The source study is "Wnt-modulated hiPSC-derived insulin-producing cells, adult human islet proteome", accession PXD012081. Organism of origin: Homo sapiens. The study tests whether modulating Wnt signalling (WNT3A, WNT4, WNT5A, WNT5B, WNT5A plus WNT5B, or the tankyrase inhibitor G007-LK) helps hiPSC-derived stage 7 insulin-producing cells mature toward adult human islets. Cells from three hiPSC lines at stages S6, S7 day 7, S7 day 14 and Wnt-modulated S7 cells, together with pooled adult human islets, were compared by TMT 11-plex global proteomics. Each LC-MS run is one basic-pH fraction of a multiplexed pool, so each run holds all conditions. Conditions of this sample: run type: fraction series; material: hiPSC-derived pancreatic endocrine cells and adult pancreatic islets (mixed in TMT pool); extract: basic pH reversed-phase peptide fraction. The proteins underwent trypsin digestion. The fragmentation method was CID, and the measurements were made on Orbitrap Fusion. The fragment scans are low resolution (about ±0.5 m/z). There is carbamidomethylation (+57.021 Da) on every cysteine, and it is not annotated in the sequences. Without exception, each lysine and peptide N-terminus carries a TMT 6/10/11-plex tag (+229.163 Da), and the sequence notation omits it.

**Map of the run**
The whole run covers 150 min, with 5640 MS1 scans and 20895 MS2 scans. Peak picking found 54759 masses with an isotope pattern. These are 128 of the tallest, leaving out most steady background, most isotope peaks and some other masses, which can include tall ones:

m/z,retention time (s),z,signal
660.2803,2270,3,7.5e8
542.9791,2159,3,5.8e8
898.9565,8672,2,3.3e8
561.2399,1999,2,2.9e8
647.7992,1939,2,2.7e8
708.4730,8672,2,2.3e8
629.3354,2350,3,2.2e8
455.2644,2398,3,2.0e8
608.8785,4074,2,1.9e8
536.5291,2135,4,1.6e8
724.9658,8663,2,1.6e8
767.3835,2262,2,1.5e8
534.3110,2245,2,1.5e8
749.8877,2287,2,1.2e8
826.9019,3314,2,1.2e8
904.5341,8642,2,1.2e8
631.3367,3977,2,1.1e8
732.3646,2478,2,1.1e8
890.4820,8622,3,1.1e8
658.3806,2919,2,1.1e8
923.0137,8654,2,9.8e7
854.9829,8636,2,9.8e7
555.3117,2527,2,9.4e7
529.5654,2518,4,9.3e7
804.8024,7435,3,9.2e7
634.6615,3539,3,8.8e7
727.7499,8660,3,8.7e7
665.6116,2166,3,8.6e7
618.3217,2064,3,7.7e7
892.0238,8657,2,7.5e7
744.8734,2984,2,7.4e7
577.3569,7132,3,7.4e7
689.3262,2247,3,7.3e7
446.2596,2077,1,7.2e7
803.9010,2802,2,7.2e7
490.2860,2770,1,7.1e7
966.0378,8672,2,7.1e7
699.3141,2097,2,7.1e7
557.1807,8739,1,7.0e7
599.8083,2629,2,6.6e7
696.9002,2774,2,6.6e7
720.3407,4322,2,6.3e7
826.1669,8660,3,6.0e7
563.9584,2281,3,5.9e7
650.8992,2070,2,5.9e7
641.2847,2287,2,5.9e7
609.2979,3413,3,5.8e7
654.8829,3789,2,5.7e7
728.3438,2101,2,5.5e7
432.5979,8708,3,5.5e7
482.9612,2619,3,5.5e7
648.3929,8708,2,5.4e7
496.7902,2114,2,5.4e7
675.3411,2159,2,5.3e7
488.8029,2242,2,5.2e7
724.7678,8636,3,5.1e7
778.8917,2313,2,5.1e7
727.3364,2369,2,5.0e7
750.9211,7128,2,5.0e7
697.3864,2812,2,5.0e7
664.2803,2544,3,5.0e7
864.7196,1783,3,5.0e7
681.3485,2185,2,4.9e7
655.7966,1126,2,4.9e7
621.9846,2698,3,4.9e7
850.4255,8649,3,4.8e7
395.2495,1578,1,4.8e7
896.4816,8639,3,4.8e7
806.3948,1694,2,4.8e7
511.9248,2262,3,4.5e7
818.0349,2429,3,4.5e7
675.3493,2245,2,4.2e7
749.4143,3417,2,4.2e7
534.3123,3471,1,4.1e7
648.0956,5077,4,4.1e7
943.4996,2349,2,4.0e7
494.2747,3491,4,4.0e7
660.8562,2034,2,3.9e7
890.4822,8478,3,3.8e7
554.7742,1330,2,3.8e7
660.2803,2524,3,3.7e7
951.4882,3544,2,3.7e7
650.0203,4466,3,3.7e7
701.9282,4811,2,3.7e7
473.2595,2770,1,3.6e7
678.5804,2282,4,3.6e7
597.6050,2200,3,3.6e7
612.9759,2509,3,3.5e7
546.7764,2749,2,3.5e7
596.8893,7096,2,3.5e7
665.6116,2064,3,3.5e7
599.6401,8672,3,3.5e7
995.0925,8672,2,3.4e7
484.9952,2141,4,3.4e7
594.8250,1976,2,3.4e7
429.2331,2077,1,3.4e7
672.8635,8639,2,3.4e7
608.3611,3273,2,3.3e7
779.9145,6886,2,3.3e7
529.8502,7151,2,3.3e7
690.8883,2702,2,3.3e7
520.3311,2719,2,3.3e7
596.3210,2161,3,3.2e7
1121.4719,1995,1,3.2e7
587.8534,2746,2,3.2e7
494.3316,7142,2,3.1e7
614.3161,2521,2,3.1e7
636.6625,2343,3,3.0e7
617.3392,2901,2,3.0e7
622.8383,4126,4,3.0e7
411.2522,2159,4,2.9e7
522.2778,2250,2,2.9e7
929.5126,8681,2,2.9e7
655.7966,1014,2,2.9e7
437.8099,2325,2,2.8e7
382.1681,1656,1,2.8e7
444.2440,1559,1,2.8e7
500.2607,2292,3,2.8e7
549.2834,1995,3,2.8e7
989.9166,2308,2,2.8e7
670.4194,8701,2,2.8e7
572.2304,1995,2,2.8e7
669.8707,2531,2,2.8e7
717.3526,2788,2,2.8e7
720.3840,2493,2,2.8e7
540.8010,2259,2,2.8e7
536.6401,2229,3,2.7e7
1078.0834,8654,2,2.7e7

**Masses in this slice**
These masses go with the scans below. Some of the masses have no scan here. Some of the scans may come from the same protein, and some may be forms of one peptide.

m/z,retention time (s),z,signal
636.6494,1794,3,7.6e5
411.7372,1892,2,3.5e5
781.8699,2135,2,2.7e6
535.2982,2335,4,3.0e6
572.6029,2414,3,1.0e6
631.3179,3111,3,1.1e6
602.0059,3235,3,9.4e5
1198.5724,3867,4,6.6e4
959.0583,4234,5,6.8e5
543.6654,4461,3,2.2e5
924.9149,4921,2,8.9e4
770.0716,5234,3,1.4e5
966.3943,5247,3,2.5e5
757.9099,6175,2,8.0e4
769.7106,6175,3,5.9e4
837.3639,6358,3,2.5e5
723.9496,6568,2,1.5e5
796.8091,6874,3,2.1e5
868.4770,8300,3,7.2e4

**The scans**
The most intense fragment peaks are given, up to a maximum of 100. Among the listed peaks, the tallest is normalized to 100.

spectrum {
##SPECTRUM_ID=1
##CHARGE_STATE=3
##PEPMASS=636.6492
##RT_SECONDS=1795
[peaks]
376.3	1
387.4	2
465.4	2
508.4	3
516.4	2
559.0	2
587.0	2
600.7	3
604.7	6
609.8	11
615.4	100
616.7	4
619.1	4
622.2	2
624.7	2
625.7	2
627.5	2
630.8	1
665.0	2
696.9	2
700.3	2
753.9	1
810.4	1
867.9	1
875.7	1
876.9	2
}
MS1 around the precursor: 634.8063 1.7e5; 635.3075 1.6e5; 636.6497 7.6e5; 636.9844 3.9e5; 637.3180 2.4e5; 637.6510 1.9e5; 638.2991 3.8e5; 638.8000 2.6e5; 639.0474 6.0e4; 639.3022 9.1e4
Match: EREEIETM[Oxidation]ENLNR
Confidence: fairly high, 90%
Alternative assignments: none
Protein: Adenylate cyclase type 2 (ADCY2, Q08462)
Labelled peaks: b4++ 387.4, b6++ 508.4

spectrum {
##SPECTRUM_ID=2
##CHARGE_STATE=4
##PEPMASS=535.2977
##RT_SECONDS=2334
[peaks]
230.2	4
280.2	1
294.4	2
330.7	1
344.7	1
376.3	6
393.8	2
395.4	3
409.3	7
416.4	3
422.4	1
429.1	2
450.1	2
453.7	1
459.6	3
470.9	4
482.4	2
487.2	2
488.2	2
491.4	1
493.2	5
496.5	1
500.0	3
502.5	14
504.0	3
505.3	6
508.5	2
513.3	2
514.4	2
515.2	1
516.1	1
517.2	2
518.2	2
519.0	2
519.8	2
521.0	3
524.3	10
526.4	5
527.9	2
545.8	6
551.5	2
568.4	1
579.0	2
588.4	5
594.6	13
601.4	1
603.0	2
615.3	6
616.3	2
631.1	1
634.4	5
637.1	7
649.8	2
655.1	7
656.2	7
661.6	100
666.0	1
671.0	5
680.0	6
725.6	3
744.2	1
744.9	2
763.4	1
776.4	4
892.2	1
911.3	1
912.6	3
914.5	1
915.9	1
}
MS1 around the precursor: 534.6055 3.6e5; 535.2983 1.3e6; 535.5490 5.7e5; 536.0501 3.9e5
Match: KTEWSREEEEK
Confidence: high, 99%
Alternative assignments: none
Protein: Cell division cycle 5-like protein (CDC5L, Q99459)
Labelled peaks: y1+ 376.3, b4++ or b8+++ 502.5, y2+ 505.3, y6++ 524.3, b5++ 545.8, y3+ 634.4, y8++ 661.6, y10++ 776.4

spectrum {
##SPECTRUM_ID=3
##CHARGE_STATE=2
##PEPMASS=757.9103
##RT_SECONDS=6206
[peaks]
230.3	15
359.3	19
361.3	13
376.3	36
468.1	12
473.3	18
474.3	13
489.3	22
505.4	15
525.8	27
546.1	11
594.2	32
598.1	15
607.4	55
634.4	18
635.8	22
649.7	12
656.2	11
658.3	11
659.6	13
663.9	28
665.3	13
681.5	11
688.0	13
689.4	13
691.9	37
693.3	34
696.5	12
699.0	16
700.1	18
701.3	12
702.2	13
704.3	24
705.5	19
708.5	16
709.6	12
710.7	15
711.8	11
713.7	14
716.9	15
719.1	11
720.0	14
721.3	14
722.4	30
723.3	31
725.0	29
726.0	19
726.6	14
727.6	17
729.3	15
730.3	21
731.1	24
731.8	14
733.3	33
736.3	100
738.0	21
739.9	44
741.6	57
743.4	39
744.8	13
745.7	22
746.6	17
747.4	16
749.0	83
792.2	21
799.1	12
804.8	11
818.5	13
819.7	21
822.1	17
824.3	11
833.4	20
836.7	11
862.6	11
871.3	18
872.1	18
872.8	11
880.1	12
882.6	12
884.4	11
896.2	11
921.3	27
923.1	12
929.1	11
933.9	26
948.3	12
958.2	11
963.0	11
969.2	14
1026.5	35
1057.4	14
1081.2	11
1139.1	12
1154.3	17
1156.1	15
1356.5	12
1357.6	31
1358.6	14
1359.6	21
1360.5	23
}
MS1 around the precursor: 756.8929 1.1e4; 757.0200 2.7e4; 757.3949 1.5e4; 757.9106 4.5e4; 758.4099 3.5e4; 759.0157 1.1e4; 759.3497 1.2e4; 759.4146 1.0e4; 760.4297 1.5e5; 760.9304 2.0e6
Match: MQGFVESMK
Confidence: high, 99%
Alternative assignments: none
Protein: Thrombospondin-3 (THBS3, P49746)
Labelled peaks: b1+ 361.3, y1+ 376.3, b2+ or y2-H2O+ 489.3, b3+ 546.1, y3+ 594.2, b4+ 693.3, y4+ 723.3, p-H2O++ 749.0, b5+ 792.2, b6+ 921.3, y7+ 1026.5

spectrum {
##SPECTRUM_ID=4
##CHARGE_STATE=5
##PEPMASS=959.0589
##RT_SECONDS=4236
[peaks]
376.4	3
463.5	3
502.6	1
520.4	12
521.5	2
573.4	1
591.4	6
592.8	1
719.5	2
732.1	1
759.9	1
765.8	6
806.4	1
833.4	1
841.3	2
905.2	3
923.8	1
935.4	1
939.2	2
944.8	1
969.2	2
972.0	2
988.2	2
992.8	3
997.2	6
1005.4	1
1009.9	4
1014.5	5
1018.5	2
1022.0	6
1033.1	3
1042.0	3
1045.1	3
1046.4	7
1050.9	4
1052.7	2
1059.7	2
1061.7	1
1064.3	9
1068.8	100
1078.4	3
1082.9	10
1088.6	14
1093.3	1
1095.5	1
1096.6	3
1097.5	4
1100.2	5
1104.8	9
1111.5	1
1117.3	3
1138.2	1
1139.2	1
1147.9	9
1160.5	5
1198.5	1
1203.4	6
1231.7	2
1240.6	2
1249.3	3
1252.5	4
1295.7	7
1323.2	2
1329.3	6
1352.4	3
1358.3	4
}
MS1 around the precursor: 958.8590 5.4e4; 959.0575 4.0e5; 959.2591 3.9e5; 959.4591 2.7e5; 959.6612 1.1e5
Match: MQVDQEEPHVEEQQQQTPAENKAESEEM[Oxidation]ETSQAGSK with an M+1 precursor
Confidence: fairly high, 85%
Alternative assignments: none
Protein: Heat shock 70 kDa protein 4 (HSPA4, P34932)
Labelled peaks: y1+ 376.4, y2+ 463.5, y3+ 520.4, y3+ isotope 521.5, y4+ 591.4, y8-H2O+ 1018.5, b15++ 1033.1, b24+++ 1088.6, b17++ 1147.9, y19++ 1249.3

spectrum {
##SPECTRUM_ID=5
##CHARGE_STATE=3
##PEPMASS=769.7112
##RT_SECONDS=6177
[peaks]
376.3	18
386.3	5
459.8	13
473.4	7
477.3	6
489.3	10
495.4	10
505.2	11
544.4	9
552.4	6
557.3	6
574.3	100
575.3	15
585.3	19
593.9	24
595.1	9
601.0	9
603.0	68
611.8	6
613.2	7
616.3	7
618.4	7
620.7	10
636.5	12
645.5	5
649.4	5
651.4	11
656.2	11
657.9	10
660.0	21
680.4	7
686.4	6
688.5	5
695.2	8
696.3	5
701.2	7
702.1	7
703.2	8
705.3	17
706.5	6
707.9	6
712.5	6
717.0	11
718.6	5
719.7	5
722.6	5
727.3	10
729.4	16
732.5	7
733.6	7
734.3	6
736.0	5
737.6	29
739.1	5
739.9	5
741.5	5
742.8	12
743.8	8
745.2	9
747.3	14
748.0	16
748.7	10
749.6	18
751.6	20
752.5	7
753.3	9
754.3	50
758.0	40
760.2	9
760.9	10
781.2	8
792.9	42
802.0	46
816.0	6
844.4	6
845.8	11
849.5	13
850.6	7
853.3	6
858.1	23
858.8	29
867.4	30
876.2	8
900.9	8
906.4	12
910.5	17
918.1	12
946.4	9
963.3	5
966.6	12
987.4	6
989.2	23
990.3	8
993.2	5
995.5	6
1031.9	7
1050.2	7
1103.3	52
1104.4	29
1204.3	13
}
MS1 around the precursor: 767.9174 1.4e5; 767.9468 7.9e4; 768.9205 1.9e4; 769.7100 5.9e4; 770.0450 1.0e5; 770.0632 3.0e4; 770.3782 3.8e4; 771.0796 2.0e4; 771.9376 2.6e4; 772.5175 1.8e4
Match: QNLWFANPGGSNSMPSQSR
Confidence: high, 99%
Alternative assignments: none
Protein: Protein Smaug homolog 2 (SAMD4B, Q5PRF9)
Labelled peaks: y4+ 477.3, y5+ 574.3, y5+ isotope 575.3, b3+ 585.3, y12++ 603.0, b10++ 657.9, y13++ 660.0, y6+ 705.3, y6+ isotope 706.5, b4-NH3+ 754.3, b13-H2O++ 792.9, b13++ 802.0, b14++ 867.4, y8+ 906.4, y9+ 993.2, b7+ 1103.3, b7+ isotope 1104.4, y12+ 1204.3

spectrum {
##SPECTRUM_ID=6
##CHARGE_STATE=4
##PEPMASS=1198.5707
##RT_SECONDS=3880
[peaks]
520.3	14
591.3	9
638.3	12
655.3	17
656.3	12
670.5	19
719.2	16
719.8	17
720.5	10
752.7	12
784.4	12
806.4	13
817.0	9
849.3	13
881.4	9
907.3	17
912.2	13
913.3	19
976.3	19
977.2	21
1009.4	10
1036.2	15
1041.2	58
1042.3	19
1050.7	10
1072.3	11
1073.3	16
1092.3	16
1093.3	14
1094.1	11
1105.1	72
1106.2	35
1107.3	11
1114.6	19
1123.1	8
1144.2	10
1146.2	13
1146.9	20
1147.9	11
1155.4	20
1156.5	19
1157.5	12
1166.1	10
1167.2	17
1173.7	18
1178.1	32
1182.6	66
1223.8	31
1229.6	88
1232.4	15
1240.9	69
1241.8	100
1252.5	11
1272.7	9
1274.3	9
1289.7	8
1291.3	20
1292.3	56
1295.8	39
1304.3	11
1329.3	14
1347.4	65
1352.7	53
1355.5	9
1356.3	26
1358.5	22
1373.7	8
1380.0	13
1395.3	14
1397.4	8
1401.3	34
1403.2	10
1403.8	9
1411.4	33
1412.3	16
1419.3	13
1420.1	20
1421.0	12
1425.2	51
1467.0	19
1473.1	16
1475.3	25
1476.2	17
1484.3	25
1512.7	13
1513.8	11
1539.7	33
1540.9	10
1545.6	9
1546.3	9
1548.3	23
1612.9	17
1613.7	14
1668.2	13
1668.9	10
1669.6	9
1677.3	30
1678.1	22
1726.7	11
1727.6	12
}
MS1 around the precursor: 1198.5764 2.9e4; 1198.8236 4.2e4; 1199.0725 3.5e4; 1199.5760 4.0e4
Match: M[Oxidation]QVDQEEPHVEEQQQQTPAEN[Deamidated]KAESEEMETSQAGSK
Confidence: low, 45%
Alternative assignments: M[Oxidation]QVDQEEPHVEEQQQQTPAENKAESEEMETSQAGSK with an M+1 precursor, very low, 25%
The extra dalton could be deamidation or an isotope peak.
Protein: Heat shock 70 kDa protein 4 (HSPA4, P34932), if the peptide is right
Labelled peaks under the best match: y3+ 520.3, y4+ 591.3, b9++ 670.5, b4+ or y5+ 719.2, b11++ 784.4, y6+ 806.4, b6+ 976.3, b14++ 977.2, b15++ 1041.2, b16++ 1105.1, y29+++ 1229.6, y19++ 1241.8, y20++ 1292.3, b20++ 1304.3, y21++ 1356.3, y32+++ or b31+++ 1358.5, b32+++ 1401.3, y22++ 1420.1, y23++ 1484.3, y12+ 1512.7, y12+ isotope 1513.8, y24++ 1548.3, y25++ 1612.9, y26++ 1677.3

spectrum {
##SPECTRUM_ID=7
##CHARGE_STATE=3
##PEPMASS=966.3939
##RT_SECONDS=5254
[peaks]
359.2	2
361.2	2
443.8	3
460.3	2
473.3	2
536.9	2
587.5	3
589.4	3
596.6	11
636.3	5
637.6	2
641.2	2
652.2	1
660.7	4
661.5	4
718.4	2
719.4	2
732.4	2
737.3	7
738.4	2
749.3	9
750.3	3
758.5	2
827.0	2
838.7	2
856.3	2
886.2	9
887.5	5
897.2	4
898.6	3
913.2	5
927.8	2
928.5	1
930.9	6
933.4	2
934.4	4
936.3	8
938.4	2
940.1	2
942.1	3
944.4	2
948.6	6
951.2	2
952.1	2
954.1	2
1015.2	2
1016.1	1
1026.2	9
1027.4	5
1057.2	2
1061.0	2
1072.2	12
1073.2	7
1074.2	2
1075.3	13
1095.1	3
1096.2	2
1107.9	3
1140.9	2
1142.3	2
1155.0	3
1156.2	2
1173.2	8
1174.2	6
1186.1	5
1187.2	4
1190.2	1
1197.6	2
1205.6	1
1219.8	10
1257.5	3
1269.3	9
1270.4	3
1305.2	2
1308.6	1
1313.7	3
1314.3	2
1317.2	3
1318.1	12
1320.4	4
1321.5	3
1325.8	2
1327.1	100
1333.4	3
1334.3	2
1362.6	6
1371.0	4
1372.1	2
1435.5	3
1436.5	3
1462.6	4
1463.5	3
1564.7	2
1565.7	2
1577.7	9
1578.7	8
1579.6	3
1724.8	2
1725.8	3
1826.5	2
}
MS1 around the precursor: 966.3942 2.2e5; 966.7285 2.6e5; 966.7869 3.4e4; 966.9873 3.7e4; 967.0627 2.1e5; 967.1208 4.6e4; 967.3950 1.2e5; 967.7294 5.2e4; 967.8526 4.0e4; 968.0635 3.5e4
Match: EGGYTCECFEDFTGEHCEVDAR
Confidence: high, 99%
Alternative assignments: none
Protein: Cadherin EGF LAG seven-pass G-type receptor 1 (CELSR1, Q9NYQ6)
Labelled peaks: b4+ 636.3, y11++ 660.7, y12++ 718.4, b5+ 737.3, b5+ isotope 738.4, y6+ 749.3, y6+ isotope 750.3, y7+ 886.2, b6+ 897.2, b13++ 913.2, y15++ 936.3, y8+ 1015.2, y8+ isotope 1016.1, b7+ 1026.2, y9+ 1072.2, y9+ isotope 1073.2, b16++ 1075.3, b17++ 1155.0, b8+ 1186.1, b8+ isotope 1187.2, b18++ 1219.8, b19++ 1269.3, y11+ 1320.4, y11+ isotope 1321.5, b9+ 1333.4, b9+ isotope 1334.3, y12+ 1435.5, y12+ isotope 1436.5, b10+ 1462.6, b10+ isotope 1463.5, b11+ 1577.7, b11+ isotope 1578.7

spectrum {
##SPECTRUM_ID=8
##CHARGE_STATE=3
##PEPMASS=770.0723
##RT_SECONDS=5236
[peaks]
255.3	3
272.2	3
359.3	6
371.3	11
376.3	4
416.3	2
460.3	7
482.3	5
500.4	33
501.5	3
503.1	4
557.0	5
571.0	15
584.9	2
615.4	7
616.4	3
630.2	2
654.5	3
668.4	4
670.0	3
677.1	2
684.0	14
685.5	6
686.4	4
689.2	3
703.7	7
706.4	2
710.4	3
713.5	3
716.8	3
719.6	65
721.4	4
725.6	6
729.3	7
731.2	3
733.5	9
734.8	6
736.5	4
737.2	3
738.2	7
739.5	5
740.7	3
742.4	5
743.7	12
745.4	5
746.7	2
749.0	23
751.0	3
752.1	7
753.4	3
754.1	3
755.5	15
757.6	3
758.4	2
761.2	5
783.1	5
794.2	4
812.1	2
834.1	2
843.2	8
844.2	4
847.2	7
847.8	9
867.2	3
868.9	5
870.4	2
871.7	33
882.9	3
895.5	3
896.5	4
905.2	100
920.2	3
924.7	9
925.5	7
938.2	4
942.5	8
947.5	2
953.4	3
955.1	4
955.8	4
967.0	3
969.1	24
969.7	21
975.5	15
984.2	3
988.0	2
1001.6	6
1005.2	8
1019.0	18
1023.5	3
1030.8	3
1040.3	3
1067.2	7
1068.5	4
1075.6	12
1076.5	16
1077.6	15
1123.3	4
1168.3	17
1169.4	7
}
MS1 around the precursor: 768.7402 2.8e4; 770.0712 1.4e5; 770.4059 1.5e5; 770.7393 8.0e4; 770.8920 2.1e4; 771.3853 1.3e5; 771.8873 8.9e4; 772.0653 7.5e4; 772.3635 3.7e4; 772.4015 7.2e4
Match: ETPQGELRPEVVEDEVPR
Confidence: high, 99%
Alternative assignments: none
Protein: SH3 domain-binding protein 5-like (SH3BP5L, Q7L8J4)
Labelled peaks: y2+ 272.2, b1+ 359.3, y3+ 371.3, b2+ 460.3, y4+ 500.4, y4+ isotope 501.5, b8++ 571.0, y5+ 615.4, y5+ isotope 616.4, b10++ 684.0, b4+ 685.5, y12++ 719.6, b11++ 733.5, b5+ 742.4, b13++ 847.8, b6+ 871.7, b14++ 905.2, y8+ 942.5, b15++ 969.7, y17++ 975.5, b16++ 1019.0

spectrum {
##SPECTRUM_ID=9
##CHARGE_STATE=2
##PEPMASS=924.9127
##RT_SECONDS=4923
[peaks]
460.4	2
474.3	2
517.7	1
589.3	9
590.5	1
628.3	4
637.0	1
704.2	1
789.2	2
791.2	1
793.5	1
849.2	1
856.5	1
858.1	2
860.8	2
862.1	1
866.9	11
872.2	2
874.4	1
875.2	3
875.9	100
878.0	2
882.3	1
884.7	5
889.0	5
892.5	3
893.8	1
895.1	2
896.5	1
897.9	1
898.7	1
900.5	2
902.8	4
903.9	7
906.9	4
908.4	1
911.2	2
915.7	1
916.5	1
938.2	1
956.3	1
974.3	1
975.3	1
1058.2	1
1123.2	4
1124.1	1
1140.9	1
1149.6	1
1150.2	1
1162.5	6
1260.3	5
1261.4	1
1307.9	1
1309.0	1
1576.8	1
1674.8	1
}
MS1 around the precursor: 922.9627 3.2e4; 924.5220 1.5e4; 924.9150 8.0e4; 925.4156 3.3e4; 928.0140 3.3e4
Match: ISES[Phospho]GQFSDGLEDR
Confidence: very low, 35%
Alternative assignments: IS[Phospho]ESGQFSDGLEDR, very low, 15%
Positional isomers that this scan does not fully resolve.
Protein: Transmembrane protein 163 (TMEM163, Q8TC26), if the peptide is right
Labelled peaks under the best match: y5+ 589.3, y5+ isotope 590.5, b4-H3PO4+ 628.3, p-H3PO4++ 875.9, y10+ 1123.2, y10+ isotope 1124.1, b9-H3PO4+ 1162.5, b9+ 1260.3, b9+ isotope 1261.4

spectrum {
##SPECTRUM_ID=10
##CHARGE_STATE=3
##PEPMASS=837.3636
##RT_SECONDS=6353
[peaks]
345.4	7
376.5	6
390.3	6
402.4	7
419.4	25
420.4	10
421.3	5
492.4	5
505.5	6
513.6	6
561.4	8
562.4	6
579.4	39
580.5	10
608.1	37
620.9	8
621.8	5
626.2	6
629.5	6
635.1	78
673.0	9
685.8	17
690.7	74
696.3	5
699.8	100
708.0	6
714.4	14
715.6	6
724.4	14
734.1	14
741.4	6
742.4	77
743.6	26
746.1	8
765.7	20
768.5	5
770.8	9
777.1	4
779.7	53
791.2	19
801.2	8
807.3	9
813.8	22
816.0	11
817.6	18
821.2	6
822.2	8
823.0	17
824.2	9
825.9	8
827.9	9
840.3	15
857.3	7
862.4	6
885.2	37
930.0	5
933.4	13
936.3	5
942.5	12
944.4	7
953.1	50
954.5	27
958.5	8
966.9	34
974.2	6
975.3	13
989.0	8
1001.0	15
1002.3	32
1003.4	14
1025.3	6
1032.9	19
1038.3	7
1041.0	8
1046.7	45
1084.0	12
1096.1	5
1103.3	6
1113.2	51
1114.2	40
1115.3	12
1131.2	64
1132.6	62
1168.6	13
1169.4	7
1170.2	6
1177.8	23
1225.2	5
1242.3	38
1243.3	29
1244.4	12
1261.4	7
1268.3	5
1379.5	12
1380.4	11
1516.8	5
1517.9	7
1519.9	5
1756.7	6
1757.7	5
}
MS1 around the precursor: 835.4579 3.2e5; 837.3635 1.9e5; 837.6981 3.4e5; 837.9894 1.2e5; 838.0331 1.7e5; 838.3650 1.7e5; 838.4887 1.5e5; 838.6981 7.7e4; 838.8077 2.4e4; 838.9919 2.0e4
Match: DFSYPYEHECNPYCPFR
Confidence: high, 99%
Alternative assignments: none
Protein: Cysteine-rich secretory protein LCCL domain-containing 1 (CRISPLD1, Q9H336)
Labelled peaks: y4+ or b3+ 579.4, b8++ 635.1, y10++ 690.7, b4-H2O+ or y5-H2O+ 724.4, y5+ or b4+ 742.4, b10++ 779.7, y13++ or b12++ 885.2, y7-NH3+ 936.3, y7+ 953.1, y14++ or b13++ 966.9, y15-H2O++ 1001.0, b6+ 1002.3, b6+ isotope 1003.4, b14++ 1046.7, y8+ 1113.2, y8+ isotope 1114.2, b7+ 1131.2, b16++ 1168.6, y9+ 1242.3, y9+ isotope 1243.3, y10+ 1379.5, y10+ isotope 1380.4

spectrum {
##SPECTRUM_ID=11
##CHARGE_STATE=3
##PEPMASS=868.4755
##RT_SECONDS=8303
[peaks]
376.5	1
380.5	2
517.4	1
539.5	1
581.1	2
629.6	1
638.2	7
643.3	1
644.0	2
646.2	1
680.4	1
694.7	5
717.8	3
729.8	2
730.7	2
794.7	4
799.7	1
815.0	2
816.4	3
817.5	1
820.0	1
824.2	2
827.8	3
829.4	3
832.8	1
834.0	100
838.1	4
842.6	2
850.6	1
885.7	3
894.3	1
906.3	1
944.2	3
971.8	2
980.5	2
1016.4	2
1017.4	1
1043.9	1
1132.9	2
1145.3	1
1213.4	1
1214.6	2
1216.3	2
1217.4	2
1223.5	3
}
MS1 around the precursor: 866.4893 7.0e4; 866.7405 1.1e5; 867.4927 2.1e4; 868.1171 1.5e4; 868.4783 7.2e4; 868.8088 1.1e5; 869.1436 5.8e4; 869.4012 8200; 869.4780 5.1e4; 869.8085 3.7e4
Match: GKDTNGENIAESLVAEGLATR
Confidence: high, 99%
Alternative assignments: none
Protein: Staphylococcal nuclease domain-containing protein 1 (SND1, Q7KZF4)
Labelled peaks: b11++ 794.7, y8+ 816.4, y8+ isotope 817.5, b12++ 838.1, b14++ 944.2, y19++ 980.5

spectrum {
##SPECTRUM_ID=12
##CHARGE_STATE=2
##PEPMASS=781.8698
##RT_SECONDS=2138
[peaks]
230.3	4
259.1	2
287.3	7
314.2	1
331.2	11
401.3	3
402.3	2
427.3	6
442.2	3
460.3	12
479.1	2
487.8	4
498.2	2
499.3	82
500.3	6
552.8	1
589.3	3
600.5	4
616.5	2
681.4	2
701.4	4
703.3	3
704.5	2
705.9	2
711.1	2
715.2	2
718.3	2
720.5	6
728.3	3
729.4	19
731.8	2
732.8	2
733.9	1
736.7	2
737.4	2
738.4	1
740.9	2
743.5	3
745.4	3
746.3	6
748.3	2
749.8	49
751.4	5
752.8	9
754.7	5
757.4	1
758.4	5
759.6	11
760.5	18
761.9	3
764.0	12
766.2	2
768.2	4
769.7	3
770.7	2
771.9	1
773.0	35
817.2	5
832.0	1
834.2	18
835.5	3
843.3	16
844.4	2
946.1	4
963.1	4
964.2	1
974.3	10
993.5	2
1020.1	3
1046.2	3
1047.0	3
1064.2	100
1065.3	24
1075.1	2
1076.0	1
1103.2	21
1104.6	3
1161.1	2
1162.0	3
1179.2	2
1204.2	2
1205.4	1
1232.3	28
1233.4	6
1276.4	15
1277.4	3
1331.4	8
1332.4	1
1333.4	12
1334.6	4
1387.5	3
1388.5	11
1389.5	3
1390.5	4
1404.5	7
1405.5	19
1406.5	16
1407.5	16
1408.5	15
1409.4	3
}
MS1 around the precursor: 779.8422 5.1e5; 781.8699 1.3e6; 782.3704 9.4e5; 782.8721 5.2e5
Match: GPDTENMEEVGR
Confidence: high, 99%
Alternative assignments: none
Protein: Multiple epidermal growth factor-like domains protein 8 (MEGF8, Q7Z7M0)
Labelled peaks: a1+ 259.1, y3+ 331.2, y4-H2O+ 442.2, y4+ 460.3, b3+ 499.3, b3+ isotope 500.3, y5+ 589.3, b5+ 729.4, p-H2O++ 773.0, y7-NH3+ 817.2, y7+ 834.2, b6+ 843.3, b6+ isotope 844.4, b7+ 974.3, y9-H2O+ 1046.2, y9-H2O+ isotope 1047.0, y9+ 1064.2, y9+ isotope 1065.3, b8+ 1103.2, b9+ 1232.3, b9+ isotope 1233.4, y11+ 1276.4, y11+ isotope 1277.4, b10+ 1331.4, b10+ isotope 1332.4, b11+ 1388.5, b11+ isotope 1389.5

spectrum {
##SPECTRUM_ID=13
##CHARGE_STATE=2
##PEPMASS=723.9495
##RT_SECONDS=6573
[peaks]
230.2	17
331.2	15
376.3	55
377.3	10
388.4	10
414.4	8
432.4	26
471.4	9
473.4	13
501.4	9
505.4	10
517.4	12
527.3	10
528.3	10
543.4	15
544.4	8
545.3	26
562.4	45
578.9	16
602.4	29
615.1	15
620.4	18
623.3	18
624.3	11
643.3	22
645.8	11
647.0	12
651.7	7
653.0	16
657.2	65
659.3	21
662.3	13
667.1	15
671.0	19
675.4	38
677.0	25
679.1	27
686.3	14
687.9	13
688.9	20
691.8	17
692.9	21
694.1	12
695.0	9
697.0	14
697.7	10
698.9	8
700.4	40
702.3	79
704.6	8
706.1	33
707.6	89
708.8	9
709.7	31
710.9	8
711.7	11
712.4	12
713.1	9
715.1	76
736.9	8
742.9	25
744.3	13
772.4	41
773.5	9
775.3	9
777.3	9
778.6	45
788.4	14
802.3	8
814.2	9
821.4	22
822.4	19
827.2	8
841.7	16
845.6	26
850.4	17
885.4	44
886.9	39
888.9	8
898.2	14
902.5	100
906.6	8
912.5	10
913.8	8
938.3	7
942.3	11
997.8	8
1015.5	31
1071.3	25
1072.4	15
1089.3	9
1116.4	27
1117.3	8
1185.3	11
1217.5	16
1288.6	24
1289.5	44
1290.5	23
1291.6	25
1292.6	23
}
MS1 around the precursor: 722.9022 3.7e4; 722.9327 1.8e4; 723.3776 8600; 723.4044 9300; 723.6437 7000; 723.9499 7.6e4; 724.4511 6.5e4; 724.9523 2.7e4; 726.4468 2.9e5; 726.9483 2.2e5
Match: TTIGGLLGEK
Confidence: high, 99%
Alternative assignments: none
Protein: HEAT repeat-containing protein 5A (HEATR5A, Q86XA9)
Labelled peaks: b1+ 331.2, y1+ 376.3, y1+ isotope 377.3, b2+ 432.4, y2+ 505.4, a3+ 517.4, b3-H2O+ 527.3, b3+ 545.3, y3+ 562.4, b4+ 602.4, b5+ 659.3, y4+ 675.4, p-H2O++ 715.1, b6+ 772.4, b6+ isotope 773.5, y5+ 788.4, y6+ 845.6, b7+ 885.4, y7+ 902.5, y8+ 1015.5

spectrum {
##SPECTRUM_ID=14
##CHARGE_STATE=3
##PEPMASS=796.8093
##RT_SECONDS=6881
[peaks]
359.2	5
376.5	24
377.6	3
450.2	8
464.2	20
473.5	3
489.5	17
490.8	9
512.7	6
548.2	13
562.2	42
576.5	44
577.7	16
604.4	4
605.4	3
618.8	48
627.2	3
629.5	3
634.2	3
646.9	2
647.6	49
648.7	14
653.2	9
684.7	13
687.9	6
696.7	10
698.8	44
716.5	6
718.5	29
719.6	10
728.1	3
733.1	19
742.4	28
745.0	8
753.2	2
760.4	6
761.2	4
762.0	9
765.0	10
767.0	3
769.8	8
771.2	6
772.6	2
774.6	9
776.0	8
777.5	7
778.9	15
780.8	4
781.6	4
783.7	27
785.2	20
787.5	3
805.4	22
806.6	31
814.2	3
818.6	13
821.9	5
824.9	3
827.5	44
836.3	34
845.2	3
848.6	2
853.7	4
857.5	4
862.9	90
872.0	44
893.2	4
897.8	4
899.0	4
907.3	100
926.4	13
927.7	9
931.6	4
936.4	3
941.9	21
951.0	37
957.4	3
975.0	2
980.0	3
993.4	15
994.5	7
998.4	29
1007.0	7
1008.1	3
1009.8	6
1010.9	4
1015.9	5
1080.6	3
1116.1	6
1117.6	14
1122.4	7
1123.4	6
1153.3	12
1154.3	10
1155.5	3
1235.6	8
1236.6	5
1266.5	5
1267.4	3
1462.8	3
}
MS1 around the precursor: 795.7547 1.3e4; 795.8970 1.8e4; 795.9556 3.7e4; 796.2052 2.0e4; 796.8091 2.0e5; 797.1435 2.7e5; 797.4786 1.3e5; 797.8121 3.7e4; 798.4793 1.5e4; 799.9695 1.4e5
Match: EKPLPVICSTSAASLK
Confidence: high, 99%
Alternative assignments: none
Protein: Sex comb on midleg-like protein 2 (SCML2, Q9UQR0)
Labelled peaks: y1+ 376.5, y1+ isotope 377.6, b4++ 464.2, y2+ 489.5, b6++ 562.2, y3+ 576.5, b7++ 618.8, y4-H2O+ 629.5, y4+ 647.6, y4+ isotope 648.7, b8++ 698.8, b2+ 716.5, y5+ 718.5, y5+ isotope 719.6, b9-H2O++ 733.1, b9++ 742.4, b10-H2O++ 783.7, y6+ 805.4, b11++ 836.3, b13++ 907.3, b14++ 951.0, b15-H2O++ 998.4, y15++ 1015.9, y12+ 1462.8

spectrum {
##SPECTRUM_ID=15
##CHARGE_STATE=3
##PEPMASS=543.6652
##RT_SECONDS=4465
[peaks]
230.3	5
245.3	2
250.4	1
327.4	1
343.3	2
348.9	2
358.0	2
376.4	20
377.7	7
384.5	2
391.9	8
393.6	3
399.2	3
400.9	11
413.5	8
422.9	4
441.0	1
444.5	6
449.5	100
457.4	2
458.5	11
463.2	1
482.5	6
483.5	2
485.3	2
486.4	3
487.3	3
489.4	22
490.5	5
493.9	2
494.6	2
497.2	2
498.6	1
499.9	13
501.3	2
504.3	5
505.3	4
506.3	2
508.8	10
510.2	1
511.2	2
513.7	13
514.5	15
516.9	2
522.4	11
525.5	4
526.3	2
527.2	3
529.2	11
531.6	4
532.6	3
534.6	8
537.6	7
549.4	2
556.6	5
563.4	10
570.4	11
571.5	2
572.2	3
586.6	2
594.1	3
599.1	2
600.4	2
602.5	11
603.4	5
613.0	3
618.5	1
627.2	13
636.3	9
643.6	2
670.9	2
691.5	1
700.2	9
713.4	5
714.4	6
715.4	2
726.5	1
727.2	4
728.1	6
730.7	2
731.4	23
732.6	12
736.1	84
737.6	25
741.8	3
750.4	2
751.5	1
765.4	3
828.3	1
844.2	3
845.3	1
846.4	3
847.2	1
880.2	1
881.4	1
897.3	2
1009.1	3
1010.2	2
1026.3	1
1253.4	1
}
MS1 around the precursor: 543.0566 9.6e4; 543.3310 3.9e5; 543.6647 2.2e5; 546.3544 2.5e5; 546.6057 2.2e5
Match: LRNQRNQNK
Confidence: fairly high, 90%
Alternative assignments: none
Protein: Meiosis initiator protein (MEIOSIN, C9JSJ3)
Labelled peaks: y1+ 376.4, b5++ 449.5, y6++ 508.8, b7++ 570.4, y3-H2O+ 600.4, b8++ 627.2

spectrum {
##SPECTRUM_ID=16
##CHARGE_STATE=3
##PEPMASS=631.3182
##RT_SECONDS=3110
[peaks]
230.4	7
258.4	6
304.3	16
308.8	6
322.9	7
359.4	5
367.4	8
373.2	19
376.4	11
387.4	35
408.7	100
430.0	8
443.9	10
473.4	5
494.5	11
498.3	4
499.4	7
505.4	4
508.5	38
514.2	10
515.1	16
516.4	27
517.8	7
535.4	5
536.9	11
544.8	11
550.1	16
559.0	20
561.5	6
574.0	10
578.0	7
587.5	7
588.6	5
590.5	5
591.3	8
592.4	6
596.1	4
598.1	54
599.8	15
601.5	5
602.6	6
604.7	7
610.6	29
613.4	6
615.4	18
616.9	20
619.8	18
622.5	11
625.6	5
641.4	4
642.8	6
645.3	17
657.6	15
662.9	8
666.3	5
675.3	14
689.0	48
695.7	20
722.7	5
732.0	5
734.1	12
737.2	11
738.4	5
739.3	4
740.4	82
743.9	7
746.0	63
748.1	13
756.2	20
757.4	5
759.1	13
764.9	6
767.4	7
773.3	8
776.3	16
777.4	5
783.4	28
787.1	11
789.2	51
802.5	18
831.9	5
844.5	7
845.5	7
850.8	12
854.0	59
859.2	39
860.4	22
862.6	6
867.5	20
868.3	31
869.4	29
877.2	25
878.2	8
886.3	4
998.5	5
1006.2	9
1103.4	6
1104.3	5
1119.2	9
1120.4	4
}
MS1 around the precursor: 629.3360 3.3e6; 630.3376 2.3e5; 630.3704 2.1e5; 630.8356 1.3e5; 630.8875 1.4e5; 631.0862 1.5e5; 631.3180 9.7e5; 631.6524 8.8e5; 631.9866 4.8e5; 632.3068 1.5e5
Match: EREEIETMENLNR
Confidence: high, 99%
Alternative assignments: none
Protein: Adenylate cyclase type 2 (ADCY2, Q08462)
Labelled peaks: b4++ 387.4, b5++ 443.9, b6++ 508.5, b2+ 515.1, y4+ 516.4, b7++ 559.0, b8-H2O++ 615.4, y5+ 645.3, b9++ 689.0, b10++ 746.0, y12++ 767.4, b4+ 773.3, y6+ 776.3, y6+ isotope 777.4, b11++ 802.5, b12++ 859.2

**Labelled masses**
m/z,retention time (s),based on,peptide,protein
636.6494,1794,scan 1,EREEIETM[Oxidation]ENLNR,ADCY2
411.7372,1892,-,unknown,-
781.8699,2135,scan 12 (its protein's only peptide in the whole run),GPDTENMEEVGR,MEGF8 (rests on one peptide)
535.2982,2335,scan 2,KTEWSREEEEK,CDC5L
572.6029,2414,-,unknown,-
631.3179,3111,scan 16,EREEIETMENLNR,ADCY2
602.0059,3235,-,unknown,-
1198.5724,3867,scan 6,M[Oxidation]QVDQEEPHVEEQQQQTPAEN[Deamidated]KAESEEMETSQAGSK (only a guess),"HSPA4, if the peptide is right"
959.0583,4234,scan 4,MQVDQEEPHVEEQQQQTPAENKAESEEM[Oxidation]ETSQAGSK with an M+1 precursor,HSPA4
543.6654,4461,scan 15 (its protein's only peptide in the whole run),LRNQRNQNK,MEIOSIN (rests on one peptide)
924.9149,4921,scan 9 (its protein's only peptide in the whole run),ISES[Phospho]GQFSDGLEDR (only a guess),"TMEM163, if the peptide is right (rests on one peptide)"
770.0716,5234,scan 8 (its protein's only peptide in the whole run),ETPQGELRPEVVEDEVPR,SH3BP5L (rests on one peptide)
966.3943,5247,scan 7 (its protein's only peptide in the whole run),EGGYTCECFEDFTGEHCEVDAR,CELSR1 (rests on one peptide)
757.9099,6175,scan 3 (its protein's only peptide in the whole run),MQGFVESMK,THBS3 (rests on one peptide)
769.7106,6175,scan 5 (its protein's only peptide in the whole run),QNLWFANPGGSNSMPSQSR,SAMD4B (rests on one peptide)
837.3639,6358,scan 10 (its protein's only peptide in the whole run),DFSYPYEHECNPYCPFR,CRISPLD1 (rests on one peptide)
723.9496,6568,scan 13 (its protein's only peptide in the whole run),TTIGGLLGEK,HEATR5A (rests on one peptide)
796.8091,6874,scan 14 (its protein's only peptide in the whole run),EKPLPVICSTSAASLK,SCML2 (rests on one peptide)
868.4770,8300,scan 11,GKDTNGENIAESLVAEGLATR,SND1